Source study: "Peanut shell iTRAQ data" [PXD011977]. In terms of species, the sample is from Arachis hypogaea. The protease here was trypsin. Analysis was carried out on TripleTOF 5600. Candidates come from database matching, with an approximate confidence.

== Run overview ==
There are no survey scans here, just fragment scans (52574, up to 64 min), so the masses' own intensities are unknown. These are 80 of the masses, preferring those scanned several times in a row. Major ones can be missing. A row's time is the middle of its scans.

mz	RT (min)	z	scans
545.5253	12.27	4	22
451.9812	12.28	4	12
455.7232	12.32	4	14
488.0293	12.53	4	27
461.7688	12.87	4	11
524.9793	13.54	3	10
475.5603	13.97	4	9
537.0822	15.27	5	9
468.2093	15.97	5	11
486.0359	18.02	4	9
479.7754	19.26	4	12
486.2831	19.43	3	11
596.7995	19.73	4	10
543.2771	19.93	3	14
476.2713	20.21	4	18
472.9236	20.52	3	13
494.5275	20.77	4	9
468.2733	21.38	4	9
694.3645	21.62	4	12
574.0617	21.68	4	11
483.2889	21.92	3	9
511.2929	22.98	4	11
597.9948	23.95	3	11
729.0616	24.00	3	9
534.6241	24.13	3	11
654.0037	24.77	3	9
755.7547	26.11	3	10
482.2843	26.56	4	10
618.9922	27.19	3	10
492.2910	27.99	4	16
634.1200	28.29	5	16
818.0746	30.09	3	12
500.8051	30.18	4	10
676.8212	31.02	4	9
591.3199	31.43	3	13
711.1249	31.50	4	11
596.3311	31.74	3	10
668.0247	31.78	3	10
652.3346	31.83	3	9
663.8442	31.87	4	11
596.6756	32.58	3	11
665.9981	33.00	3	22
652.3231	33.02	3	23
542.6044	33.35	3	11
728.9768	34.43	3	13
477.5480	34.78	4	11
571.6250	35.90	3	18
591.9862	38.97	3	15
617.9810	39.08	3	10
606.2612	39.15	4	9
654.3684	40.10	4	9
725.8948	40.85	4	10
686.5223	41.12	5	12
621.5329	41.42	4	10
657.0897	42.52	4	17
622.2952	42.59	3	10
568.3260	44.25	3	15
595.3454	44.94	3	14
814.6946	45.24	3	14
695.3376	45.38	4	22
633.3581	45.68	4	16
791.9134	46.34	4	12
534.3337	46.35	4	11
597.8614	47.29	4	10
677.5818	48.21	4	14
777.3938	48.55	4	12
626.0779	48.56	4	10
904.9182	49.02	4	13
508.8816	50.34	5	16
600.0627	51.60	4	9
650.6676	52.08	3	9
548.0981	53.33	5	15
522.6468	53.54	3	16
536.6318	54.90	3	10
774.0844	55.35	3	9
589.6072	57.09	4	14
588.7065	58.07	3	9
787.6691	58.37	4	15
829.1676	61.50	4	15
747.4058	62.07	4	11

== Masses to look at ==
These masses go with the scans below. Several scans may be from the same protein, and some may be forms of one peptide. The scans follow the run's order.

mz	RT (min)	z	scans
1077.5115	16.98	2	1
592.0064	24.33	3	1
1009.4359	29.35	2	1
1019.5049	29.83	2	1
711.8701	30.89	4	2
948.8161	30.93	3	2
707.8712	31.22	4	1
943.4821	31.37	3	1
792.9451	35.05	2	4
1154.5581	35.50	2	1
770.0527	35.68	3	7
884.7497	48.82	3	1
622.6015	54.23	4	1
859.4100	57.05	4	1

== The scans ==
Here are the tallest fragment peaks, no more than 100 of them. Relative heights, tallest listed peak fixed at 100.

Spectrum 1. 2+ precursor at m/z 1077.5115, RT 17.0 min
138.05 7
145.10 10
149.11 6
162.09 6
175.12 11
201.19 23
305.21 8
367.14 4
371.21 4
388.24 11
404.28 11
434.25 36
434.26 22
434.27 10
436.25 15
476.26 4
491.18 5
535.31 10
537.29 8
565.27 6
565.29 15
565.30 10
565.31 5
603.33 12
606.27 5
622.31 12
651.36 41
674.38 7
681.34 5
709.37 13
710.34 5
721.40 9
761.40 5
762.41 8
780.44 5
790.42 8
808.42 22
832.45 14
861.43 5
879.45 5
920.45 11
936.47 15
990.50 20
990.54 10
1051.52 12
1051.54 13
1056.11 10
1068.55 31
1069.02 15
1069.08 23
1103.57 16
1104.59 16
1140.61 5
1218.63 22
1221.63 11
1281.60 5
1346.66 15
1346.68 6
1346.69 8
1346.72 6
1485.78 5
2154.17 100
Plausible peptides:
#1 [iTRAQ8plex]-EMGSVQDLGTASASQVNR (very strong, 99%)
Fragment assignments:
175.12  y1
371.21  y3-NH3
388.24  y3
434.26  b1
565.30  b2
603.33  y5
622.31  b3
761.40  y7
790.42  b5-H2O
808.42  b5
936.47  b6
990.50  y10
1051.52  b7
1068.55  parent-H2O^2+
1069.02  parent-NH3^2+
1103.57  y11
1218.63  y12
1221.63  b9
1346.66  y13

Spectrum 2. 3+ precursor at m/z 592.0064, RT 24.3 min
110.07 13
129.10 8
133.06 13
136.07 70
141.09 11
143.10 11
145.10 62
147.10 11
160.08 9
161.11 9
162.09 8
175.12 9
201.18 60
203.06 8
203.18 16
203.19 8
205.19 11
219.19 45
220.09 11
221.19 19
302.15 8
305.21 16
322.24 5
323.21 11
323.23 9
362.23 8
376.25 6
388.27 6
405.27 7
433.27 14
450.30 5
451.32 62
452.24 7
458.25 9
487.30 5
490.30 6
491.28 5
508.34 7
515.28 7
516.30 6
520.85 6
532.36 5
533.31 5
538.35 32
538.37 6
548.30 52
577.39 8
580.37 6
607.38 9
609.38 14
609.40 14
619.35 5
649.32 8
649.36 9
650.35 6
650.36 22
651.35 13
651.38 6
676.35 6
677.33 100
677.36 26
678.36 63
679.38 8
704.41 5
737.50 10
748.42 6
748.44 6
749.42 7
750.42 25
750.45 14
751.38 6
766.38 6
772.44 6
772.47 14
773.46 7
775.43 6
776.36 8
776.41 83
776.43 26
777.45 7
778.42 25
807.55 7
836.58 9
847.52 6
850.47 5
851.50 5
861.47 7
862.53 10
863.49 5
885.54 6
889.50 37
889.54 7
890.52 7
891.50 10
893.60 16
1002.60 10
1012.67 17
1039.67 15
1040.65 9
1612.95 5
Plausible peptides:
#1 [iTRAQ8plex]-GAN[Deamidated]EVLLYASK[iTRAQ8plex] (very strong, 99%)
Fragment assignments:
136.07  Imm-Y
405.27  a2
433.27  b2
451.32  y1
538.35  y2
548.30  b3
609.40  y3
677.33  b4
748.42  a5
772.44  y4
776.41  b5
885.54  y5
889.50  b6

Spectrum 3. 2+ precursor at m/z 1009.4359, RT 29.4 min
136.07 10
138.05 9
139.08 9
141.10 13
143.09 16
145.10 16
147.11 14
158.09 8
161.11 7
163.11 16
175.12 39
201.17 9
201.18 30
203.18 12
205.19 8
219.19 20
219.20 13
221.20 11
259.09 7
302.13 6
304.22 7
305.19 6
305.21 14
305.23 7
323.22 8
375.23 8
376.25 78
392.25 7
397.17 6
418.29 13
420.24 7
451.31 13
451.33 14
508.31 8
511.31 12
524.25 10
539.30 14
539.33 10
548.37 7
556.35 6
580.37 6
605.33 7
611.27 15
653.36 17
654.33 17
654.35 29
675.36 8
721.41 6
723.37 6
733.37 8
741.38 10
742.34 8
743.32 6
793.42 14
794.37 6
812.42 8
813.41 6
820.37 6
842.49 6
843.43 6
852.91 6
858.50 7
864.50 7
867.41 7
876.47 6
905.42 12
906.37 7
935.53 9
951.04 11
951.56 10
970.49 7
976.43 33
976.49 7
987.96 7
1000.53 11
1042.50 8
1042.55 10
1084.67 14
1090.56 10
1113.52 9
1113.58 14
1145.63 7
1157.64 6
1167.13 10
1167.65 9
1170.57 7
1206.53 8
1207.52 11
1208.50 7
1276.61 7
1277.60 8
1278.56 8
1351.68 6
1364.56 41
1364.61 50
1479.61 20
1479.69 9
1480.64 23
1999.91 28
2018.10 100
Plausible peptides:
#1 [iTRAQ8plex]-AYDSATEAYMSSFDR (very strong, 99%)
Fragment assignments:
158.09  y1-NH3
175.12  y1
305.21  tag ion
376.25  b1
511.31  a2
524.25  y4
539.30  b2
611.27  y5
654.35  b3
723.37  b4-H2O
741.38  b4
812.42  b5
976.43  y8
1042.50  b7
1113.52  b8
1206.53  y10
1276.61  b9
1364.56  y12
1479.61  y13

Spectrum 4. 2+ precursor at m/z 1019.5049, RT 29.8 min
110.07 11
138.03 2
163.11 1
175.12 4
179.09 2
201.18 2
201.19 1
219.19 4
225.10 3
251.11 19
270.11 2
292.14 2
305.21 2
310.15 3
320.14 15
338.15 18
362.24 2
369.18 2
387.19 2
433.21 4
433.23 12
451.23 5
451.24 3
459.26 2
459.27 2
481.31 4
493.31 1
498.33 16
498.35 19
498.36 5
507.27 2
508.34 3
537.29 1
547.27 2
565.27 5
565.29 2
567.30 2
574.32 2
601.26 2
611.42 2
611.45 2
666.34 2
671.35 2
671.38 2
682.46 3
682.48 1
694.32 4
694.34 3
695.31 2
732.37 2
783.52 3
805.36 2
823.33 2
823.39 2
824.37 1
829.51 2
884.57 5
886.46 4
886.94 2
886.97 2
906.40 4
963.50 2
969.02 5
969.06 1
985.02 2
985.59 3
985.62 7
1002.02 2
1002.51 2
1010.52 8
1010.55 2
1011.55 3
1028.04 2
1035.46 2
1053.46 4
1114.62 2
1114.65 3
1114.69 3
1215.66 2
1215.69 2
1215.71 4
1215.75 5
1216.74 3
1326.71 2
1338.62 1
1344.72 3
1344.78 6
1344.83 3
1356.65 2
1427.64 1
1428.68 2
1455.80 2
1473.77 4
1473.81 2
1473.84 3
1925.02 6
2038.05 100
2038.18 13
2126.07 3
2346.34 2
Plausible peptides:
#1 [Acetyl]-AHSINEETETTTAIPLLR (very strong, 99%)
Fragment assignments:
110.07  Imm-H
175.12  y1
251.11  b2
310.15  a3
320.14  b3-H2O
338.15  b3
433.23  b4-H2O
451.23  b4
481.31  y4-NH3
493.31  y9^2+
498.35  y4
547.27  b5-H2O
565.27  b5
611.42  y5
682.46  y6
694.32  b6
805.36  b7-H2O
884.57  y8
906.40  b8-H2O
985.62  y9
1010.52  parent-H2O^2+
1035.46  b9-H2O
1053.46  b9
1114.65  y10
1215.69  y11
1326.71  y12-H2O
1344.72  y12
1427.64  b13
1473.77  y13
1925.02  y17
2038.05  parent

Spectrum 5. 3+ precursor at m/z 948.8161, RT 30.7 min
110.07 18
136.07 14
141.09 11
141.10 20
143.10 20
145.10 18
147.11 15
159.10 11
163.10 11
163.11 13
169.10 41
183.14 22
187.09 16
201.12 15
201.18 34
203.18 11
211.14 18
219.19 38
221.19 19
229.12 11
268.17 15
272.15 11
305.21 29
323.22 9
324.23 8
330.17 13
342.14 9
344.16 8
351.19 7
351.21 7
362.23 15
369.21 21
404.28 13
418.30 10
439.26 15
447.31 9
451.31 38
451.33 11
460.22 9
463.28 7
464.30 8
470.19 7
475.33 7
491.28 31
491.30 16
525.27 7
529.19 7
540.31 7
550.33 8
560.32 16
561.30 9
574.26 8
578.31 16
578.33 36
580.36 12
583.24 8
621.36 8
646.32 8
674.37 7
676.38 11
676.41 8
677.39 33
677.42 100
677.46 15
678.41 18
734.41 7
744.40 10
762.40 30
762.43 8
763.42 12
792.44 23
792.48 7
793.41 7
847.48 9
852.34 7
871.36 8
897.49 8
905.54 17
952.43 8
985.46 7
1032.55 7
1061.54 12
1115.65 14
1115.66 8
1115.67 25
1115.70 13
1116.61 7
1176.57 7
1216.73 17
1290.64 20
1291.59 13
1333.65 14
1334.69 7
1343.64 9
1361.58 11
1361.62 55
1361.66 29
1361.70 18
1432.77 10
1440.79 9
Plausible peptides:
#1 [iTRAQ8plex]-WSPSPSDDGGAPAVTPILDPEK[iTRAQ8plex] (very strong, 99%)
Fragment assignments:
268.17  internal PAV
305.21  tag ion
369.21  internal PAVT
451.31  y1
491.28  b1
550.33  a2
560.32  b2-H2O
578.33  b2
580.36  y2
677.42  y3
734.41  a4
744.40  b4-H2O
762.40  b4
792.44  y4
905.54  y5
1061.54  b7
1115.66  y7
1176.57  b8
1343.64  b11-H2O
1361.62  b11

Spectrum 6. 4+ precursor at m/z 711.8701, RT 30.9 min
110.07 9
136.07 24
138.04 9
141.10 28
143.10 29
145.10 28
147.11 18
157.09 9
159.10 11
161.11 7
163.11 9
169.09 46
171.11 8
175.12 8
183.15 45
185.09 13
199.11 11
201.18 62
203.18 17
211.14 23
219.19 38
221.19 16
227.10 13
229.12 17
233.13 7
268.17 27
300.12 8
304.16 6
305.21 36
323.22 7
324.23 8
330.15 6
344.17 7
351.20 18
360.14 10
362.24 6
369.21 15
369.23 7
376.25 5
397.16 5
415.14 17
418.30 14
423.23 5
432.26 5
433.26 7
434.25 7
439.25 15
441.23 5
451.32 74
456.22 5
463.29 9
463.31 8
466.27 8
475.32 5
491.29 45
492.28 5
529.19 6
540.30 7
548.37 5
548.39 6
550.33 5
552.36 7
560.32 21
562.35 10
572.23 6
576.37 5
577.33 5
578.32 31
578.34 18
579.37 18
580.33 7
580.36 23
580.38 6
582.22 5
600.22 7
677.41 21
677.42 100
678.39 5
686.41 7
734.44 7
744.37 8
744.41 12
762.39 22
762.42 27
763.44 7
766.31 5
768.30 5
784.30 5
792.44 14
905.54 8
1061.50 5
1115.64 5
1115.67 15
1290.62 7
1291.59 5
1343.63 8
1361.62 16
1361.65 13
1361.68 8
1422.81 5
The same neutral mass as scan 5, in a different charge state and at about the same time. The peaks in common include that scan's b2, b4, b11, y1, y2, y3, y4 and y7.
Plausible peptides:
#1 [iTRAQ8plex]-WSPSPSDDGGAPAVTPILDPEK[iTRAQ8plex] (strong, 90%)
Fragment assignments:
268.17  internal PAV
300.12  internal PSD
305.21  tag ion
324.23  internal PIL
369.21  internal PAVT
415.14  internal PSDD
451.32  y1
463.31  a1
466.27  internal PAVTP
491.29  b1
529.19  internal PSDDGG
550.33  a2
560.32  b2-H2O
562.35  y2-H2O
578.32  b2
580.36  y2
677.41  y3
744.41  b4-H2O
762.42  b4
792.44  y4
1061.50  b7
1115.67  y7
1343.63  b11-H2O
1361.62  b11

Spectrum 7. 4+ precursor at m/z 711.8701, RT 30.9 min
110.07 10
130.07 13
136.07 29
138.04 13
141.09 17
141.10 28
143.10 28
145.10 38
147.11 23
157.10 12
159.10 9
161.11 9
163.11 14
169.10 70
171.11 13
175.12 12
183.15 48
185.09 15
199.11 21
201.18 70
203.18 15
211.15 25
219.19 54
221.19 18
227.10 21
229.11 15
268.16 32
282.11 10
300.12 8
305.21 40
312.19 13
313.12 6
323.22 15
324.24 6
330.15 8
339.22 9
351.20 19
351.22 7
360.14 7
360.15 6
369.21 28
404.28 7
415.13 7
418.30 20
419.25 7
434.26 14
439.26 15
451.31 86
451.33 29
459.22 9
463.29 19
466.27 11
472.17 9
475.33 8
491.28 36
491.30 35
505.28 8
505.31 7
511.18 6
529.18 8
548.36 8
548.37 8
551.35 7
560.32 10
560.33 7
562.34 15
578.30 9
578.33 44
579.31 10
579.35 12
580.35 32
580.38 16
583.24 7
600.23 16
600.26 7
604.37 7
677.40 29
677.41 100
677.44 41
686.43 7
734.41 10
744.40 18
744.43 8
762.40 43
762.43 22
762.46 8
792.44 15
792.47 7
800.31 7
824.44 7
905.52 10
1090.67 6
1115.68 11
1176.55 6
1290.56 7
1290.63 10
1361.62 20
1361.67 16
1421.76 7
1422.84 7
Same precursor as scan 6 and at about the same time. The peaks in common include scan 6's b1, b2, b11, y1, y2, y3, y4 and y7.
Plausible peptides:
#1 [iTRAQ8plex]-WSPSPSDDGGAPAVTPILDPEK[iTRAQ8plex] (very strong, 99%)
Fragment assignments:
268.16  internal PAV
282.11  internal PSD-H2O
300.12  internal PSD
305.21  tag ion
312.19  internal TPI
369.21  internal PAVT
451.31  y1
463.29  a1
472.17  internal PSDDG
491.30  b1
560.32  b2-H2O
562.34  y2-H2O
578.33  b2
580.35  y2
677.41  y3
734.41  a4
744.40  b4-H2O
762.40  b4
792.44  y4
905.52  y5
1115.68  y7
1176.55  b8
1361.62  b11

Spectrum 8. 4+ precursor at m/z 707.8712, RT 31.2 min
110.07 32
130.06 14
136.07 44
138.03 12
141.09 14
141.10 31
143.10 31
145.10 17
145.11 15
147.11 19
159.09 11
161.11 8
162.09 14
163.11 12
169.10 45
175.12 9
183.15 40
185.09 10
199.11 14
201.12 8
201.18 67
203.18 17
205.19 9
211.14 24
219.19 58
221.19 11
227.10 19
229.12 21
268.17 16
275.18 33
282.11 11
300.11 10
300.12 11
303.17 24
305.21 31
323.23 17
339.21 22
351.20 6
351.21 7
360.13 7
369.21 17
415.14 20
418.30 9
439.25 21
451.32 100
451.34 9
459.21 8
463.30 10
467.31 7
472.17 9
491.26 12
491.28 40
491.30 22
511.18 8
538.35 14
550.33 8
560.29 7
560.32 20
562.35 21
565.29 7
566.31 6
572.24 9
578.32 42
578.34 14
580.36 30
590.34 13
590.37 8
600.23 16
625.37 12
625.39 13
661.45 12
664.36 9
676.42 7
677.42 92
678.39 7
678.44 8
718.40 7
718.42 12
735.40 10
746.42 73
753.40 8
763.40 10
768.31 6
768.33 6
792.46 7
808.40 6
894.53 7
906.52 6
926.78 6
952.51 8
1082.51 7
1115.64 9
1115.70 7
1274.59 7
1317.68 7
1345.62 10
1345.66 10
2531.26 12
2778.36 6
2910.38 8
Plausible peptides:
#1 [iTRAQ8plex]-WSPAPSDDGGAPAVTPILDPEK[iTRAQ8plex] (strong, 90%)
Fragment assignments:
159.09  Imm-W
268.17  internal PAV
305.21  tag ion
339.21  y3^2+
369.21  internal PAVT
415.14  internal PSDD
439.25  internal PILD
451.32  y1
463.30  a1
491.28  b1
550.33  a2
560.32  b2-H2O
562.35  y2-H2O
578.32  b2
580.36  y2
677.42  y3
746.42  b4
1115.64  y7
1274.59  b10
1345.62  b11

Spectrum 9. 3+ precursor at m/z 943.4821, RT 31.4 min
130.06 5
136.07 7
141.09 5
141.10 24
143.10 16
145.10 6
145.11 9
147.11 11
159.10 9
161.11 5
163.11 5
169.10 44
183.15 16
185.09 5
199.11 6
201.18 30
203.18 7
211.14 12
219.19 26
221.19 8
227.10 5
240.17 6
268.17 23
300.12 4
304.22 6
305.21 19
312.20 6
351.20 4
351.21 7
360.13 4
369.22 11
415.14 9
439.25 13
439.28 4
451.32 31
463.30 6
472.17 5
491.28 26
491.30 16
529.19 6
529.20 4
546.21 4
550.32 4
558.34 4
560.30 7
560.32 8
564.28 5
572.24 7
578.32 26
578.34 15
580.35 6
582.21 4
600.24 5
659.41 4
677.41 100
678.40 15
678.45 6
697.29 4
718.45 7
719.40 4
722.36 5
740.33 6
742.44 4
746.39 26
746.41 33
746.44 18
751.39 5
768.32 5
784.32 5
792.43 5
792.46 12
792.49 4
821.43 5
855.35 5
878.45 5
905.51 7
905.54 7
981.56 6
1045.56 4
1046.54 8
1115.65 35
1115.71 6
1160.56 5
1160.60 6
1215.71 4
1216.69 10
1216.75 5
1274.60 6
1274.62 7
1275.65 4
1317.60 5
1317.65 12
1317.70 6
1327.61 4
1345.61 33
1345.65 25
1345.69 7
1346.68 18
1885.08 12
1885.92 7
Same neutral mass as scan 8, at another charge and at about the same time. Recurring here: that scan's b2, b4, b10, b11, y1, y2, y3 and y7.
Plausible peptides:
#1 [iTRAQ8plex]-WSPAPSDDGGAPAVTPILDPEK[iTRAQ8plex] (very strong, 99%)
Fragment assignments:
268.17  internal PAV
305.21  tag ion
369.22  internal PAVT
439.25  internal PILD
451.32  y1
463.30  a1
472.17  internal PSDDG
491.30  b1
529.19  internal PSDDGG
558.34  y7^2+
560.32  b2-H2O
578.32  b2
580.35  y2
659.41  y3-H2O
677.41  y3
742.44  y11^2+
746.41  b4
792.43  y4
905.51  y5
1115.65  y7
1160.56  b8
1160.60  y21-H2O^2+
1216.69  y8
1274.60  b10
1327.61  b11-H2O
1345.65  b11

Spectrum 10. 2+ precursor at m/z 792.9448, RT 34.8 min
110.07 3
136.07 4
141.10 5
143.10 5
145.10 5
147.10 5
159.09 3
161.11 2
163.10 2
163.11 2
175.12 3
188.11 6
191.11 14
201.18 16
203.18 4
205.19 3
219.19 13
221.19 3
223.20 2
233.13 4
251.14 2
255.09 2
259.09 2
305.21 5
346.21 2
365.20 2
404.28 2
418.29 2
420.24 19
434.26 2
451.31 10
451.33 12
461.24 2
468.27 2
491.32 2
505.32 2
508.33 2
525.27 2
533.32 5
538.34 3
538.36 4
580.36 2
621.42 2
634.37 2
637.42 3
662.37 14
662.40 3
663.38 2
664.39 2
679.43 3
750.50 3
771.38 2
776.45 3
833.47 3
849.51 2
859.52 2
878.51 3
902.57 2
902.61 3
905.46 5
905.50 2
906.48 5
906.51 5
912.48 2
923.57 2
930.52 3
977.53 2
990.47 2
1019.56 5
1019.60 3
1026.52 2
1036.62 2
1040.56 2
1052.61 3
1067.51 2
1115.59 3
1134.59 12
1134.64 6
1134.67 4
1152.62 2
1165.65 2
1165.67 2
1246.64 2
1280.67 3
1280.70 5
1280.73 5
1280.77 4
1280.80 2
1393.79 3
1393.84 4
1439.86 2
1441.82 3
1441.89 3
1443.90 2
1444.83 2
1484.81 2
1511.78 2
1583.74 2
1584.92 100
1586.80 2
Plausible peptides:
#1 [iTRAQ8plex]-DLEMLLDK[iTRAQ8plex] (very strong, 98%)
Fragment assignments:
420.24  b1
451.33  y1
505.32  a2
533.32  b2
634.37  a3
662.37  b3
662.40  y3-NH3
679.43  y3
906.48  b5
923.57  y5
1019.56  b6
1052.61  y6
1134.59  b7
1165.67  y7
1584.92  parent

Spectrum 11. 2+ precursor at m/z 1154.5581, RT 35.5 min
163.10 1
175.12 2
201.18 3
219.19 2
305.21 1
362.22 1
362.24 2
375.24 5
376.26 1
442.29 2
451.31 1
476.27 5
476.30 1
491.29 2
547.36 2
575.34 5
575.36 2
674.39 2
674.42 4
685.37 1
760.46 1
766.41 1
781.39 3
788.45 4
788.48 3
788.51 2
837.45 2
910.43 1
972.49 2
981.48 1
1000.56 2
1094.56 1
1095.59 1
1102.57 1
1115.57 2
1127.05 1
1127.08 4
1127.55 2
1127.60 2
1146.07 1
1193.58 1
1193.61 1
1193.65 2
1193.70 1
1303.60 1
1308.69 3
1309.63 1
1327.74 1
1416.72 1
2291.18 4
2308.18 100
Plausible peptides:
#1 [iTRAQ8plex]-GNVVNPDDVIAEYGADSLR (very strong, 99%)
Fragment assignments:
175.12  y1
362.24  b1
375.24  y3
476.27  b2
547.36  a3
575.34  b3
674.42  b4
781.39  y7
788.45  b5
910.43  y8
981.48  y9
1000.56  b7
1094.56  y10
1115.57  b8
1146.07  parent-NH3^2+
1193.61  y11
1327.74  b10
2308.18  parent

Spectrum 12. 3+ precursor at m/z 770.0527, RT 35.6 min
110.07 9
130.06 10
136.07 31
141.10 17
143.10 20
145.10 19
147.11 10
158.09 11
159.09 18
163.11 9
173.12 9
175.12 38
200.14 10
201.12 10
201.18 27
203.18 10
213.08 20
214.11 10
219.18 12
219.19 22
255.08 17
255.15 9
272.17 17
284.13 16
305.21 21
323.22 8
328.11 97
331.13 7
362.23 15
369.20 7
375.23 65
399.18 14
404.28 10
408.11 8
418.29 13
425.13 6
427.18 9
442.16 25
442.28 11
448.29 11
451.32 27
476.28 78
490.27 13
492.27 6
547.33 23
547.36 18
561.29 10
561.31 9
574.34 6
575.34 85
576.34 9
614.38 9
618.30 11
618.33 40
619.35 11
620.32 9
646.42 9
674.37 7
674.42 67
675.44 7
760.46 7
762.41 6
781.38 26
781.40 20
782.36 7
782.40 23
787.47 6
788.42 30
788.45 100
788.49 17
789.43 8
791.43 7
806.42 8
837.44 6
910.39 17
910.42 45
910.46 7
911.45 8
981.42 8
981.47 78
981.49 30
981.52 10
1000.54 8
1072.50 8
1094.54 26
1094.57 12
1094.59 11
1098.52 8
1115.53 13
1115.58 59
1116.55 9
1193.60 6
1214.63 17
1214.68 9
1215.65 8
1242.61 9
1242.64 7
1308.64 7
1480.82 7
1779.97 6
The same neutral mass as scan 11, in a different charge state and at about the same time. The peaks in common include that scan's b8, y1, y3, y7, y8, y9, y10 and y11.
Plausible peptides:
#1 [iTRAQ8plex]-GNVVNPDDVIAEYGADSLR (very strong, 99%)
Fragment assignments:
136.07  Imm-Y
175.12  y1
201.12  internal SL
213.08  internal PD
305.21  tag ion
328.11  internal PDD
362.23  b1
375.23  y3
442.16  internal NPDD
448.29  a2
476.28  b2
490.27  y4
561.29  y5
575.34  b3
618.33  y6
646.42  a4
674.42  b4
760.46  a5
781.38  y7
788.45  b5
910.42  y8
981.47  y9
1000.54  b7
1094.54  y10
1098.52  b8-NH3
1115.58  b8
1193.60  y11
1214.63  b9
1308.64  y12

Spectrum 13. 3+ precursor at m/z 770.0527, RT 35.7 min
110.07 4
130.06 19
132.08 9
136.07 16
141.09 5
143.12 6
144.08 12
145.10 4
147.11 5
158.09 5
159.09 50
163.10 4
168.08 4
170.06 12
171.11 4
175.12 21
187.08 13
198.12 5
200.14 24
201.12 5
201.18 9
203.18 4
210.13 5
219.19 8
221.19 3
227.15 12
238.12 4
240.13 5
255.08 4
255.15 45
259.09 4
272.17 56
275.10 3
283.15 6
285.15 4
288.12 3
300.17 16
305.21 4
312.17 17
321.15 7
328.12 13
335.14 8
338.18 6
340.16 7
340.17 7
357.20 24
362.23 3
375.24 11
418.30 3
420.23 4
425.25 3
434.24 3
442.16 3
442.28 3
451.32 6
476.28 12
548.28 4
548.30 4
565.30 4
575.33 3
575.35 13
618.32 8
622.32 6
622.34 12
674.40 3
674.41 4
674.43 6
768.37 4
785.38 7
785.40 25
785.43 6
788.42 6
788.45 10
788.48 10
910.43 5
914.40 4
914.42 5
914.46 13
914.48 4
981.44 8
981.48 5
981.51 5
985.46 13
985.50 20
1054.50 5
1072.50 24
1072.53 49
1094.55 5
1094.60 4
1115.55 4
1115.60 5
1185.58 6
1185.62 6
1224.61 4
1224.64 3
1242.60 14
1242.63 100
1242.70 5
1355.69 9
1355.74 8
The same precursor as scan 12 and at about the same time. The peaks in common include scan 12's b4, b5, y1, y3, y6, y8, y9 and y10.
Plausible peptides:
#1 [iTRAQ8plex]-GNVVNPDDVIAEYGADSLR (strong, 90%)
Fragment assignments:
136.07  Imm-Y
175.12  y1
375.24  y3
476.28  b2
575.35  b3
618.32  y6
674.41  b4
788.45  b5
910.43  y8
981.48  y9
1094.55  y10
1115.55  b8

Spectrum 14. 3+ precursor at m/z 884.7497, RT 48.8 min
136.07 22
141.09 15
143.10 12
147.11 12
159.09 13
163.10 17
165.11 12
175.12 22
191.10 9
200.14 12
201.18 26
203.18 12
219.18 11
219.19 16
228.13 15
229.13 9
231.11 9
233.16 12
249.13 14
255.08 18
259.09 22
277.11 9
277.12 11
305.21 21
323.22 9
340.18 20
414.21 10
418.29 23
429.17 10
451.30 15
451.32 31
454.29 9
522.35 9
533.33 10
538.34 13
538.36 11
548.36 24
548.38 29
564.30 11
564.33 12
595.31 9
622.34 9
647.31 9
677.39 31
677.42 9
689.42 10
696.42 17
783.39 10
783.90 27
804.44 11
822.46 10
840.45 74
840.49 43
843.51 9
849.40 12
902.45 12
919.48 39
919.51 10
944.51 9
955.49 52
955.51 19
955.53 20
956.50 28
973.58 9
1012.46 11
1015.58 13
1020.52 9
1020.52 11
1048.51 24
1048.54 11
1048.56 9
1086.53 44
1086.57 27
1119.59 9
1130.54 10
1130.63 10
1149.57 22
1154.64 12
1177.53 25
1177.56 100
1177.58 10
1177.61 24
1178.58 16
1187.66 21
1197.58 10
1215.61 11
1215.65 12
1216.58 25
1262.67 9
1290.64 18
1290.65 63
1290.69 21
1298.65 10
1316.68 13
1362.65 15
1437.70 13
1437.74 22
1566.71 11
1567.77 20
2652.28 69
Plausible peptides:
#1 [iTRAQ8plex]-LRDDDEELFEMN[Deamidated]YIEFIR (very strong, 98%)
Fragment assignments:
175.12  y1
305.21  tag ion
418.29  b1
677.39  y5
689.42  b3
804.44  b4
822.46  y6-H2O
840.45  y6
849.40  b11^2+
902.45  b5-NH3
919.48  b5
955.49  y7
1020.52  a6
1048.51  b6
1086.53  y8
1177.56  b7
1197.58  y9-H2O
1290.65  b8
1362.65  y10
1437.70  b9
2652.28  parent

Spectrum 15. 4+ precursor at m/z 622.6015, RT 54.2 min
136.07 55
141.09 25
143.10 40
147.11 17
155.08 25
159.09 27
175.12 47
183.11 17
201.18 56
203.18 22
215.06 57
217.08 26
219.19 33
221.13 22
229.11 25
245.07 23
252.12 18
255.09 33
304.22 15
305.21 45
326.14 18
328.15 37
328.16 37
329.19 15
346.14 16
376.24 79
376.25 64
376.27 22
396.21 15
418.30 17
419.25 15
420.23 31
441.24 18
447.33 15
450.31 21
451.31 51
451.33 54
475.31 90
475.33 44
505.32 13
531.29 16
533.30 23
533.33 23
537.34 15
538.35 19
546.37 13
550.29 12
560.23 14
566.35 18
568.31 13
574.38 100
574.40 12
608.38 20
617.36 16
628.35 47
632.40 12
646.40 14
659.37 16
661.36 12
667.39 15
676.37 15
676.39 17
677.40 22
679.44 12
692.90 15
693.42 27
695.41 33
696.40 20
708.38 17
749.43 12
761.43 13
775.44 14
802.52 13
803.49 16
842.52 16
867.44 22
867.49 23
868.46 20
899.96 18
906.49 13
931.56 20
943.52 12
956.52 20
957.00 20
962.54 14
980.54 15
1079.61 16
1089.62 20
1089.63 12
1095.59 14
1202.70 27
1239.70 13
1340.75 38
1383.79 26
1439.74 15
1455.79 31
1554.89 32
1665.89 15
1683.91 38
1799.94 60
Plausible peptides:
#1 [iTRAQ8plex]-AVVIDEVDTFLFRPHLGPR picked at isotope +2 (very strong, 99%)
Fragment assignments:
175.12  y1
305.21  tag ion
329.19  y3
376.25  b1
475.31  b2
574.38  b3
659.37  y6-NH3
676.39  y6
899.96  y15^2+
956.52  y16^2+
962.54  y8-NH3
1239.70  y10
1340.75  y11
1455.79  y12
1665.89  y14-H2O
1683.91  y14

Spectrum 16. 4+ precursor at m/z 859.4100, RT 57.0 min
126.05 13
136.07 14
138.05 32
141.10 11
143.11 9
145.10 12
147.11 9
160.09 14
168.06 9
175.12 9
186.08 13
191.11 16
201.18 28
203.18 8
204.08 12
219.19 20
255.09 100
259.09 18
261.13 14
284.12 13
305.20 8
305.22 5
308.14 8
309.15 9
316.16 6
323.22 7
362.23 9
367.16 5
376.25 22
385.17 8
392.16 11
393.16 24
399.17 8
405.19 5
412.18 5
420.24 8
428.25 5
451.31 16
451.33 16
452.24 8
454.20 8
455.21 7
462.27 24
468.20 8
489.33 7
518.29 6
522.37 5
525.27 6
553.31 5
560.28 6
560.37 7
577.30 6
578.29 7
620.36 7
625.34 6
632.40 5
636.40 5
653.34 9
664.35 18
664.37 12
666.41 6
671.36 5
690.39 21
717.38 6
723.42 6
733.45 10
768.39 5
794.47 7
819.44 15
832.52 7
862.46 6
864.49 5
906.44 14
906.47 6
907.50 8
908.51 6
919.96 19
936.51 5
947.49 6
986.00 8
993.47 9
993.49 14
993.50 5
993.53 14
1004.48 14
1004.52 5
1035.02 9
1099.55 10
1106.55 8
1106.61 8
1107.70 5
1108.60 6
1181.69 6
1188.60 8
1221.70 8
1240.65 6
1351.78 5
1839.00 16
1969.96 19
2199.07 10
Plausible peptides:
#1 [iTRAQ8plex]-ALAK[iTRAQ8plex]DDENEEDMVEMISSEIDSLSR (very strong, 99%)
Fragment assignments:
175.12  y1
376.25  b1
462.27  y4
489.33  b2
560.28  y5-NH3
560.37  b3
577.30  y5
690.39  y6
862.46  b10^2+
906.44  y8
919.96  b11^2+
993.49  y9
1035.02  b13^2+
1099.55  b14^2+
1107.70  b5
1351.78  b7
1969.96  b12

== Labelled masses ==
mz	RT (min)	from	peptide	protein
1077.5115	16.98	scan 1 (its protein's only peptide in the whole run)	[iTRAQ8plex]-EMGSVQDLGTASASQVNR	RRM domain-containing protein (A0A444WYX1) (rests on one peptide)
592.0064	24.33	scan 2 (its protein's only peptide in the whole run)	[iTRAQ8plex]-GAN[Deamidated]EVLLYASK[iTRAQ8plex]	Serine aminopeptidase S33 domain-containing protein (A0A445AUM7) (rests on one peptide)
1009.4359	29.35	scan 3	[iTRAQ8plex]-AYDSATEAYMSSFDR	GB1/RHD3-type G domain-containing protein (A0A445DQX3)
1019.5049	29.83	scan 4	[Acetyl]-AHSINEETETTTAIPLLR	a variant or close relative of Molybdate transporter (A0A444XCQ8)
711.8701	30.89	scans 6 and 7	[iTRAQ8plex]-WSPSPSDDGGAPAVTPILDPEK[iTRAQ8plex]	a variant or close relative of Importin N-terminal domain-containing protein (A0A445CPG8)
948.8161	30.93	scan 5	[iTRAQ8plex]-WSPSPSDDGGAPAVTPILDPEK[iTRAQ8plex]	a variant or close relative of Importin N-terminal domain-containing protein (A0A445CPG8)
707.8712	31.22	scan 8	[iTRAQ8plex]-WSPAPSDDGGAPAVTPILDPEK[iTRAQ8plex]	Importin N-terminal domain-containing protein (A0A445CPG8)
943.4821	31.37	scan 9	[iTRAQ8plex]-WSPAPSDDGGAPAVTPILDPEK[iTRAQ8plex]	Importin N-terminal domain-containing protein (A0A445CPG8)
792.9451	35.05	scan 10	[iTRAQ8plex]-DLEMLLDK[iTRAQ8plex]	GB1/RHD3-type G domain-containing protein (A0A445DQX3)
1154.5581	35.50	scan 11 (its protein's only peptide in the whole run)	[iTRAQ8plex]-GNVVNPDDVIAEYGADSLR	leucine--tRNA ligase (A0A445AXX8) (rests on one peptide)
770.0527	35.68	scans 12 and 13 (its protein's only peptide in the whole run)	[iTRAQ8plex]-GNVVNPDDVIAEYGADSLR	leucine--tRNA ligase (A0A445AXX8) (rests on one peptide)
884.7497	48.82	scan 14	[iTRAQ8plex]-LRDDDEELFEMN[Deamidated]YIEFIR	Importin N-terminal domain-containing protein (A0A445CPG8)
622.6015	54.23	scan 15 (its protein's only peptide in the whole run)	[iTRAQ8plex]-AVVIDEVDTFLFRPHLGPR picked at isotope +2	CCAAT/enhancer-binding protein zeta (A0A6B9V9F3) (rests on one peptide)
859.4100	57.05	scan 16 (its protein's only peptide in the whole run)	[iTRAQ8plex]-ALAK[iTRAQ8plex]DDENEEDMVEMISSEIDSLSR	Prokaryotic-type class I peptide chain release factors domain-containing protein (A0A444YIB1) (rests on one peptide)

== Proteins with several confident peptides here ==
- Scans 3 and 10: 2 peptides of GB1/RHD3-type G domain-containing protein (Ahy_A03g011504, A0A445DQX3). These scans cover residues 354-368 and 878-885 of its 1060 residues.
- Scans 5, 6, 7, 8, 9 and 14: 3 peptides of Importin N-terminal domain-containing protein (Ahy_A06g027687, A0A445CPG8) or of its close relatives.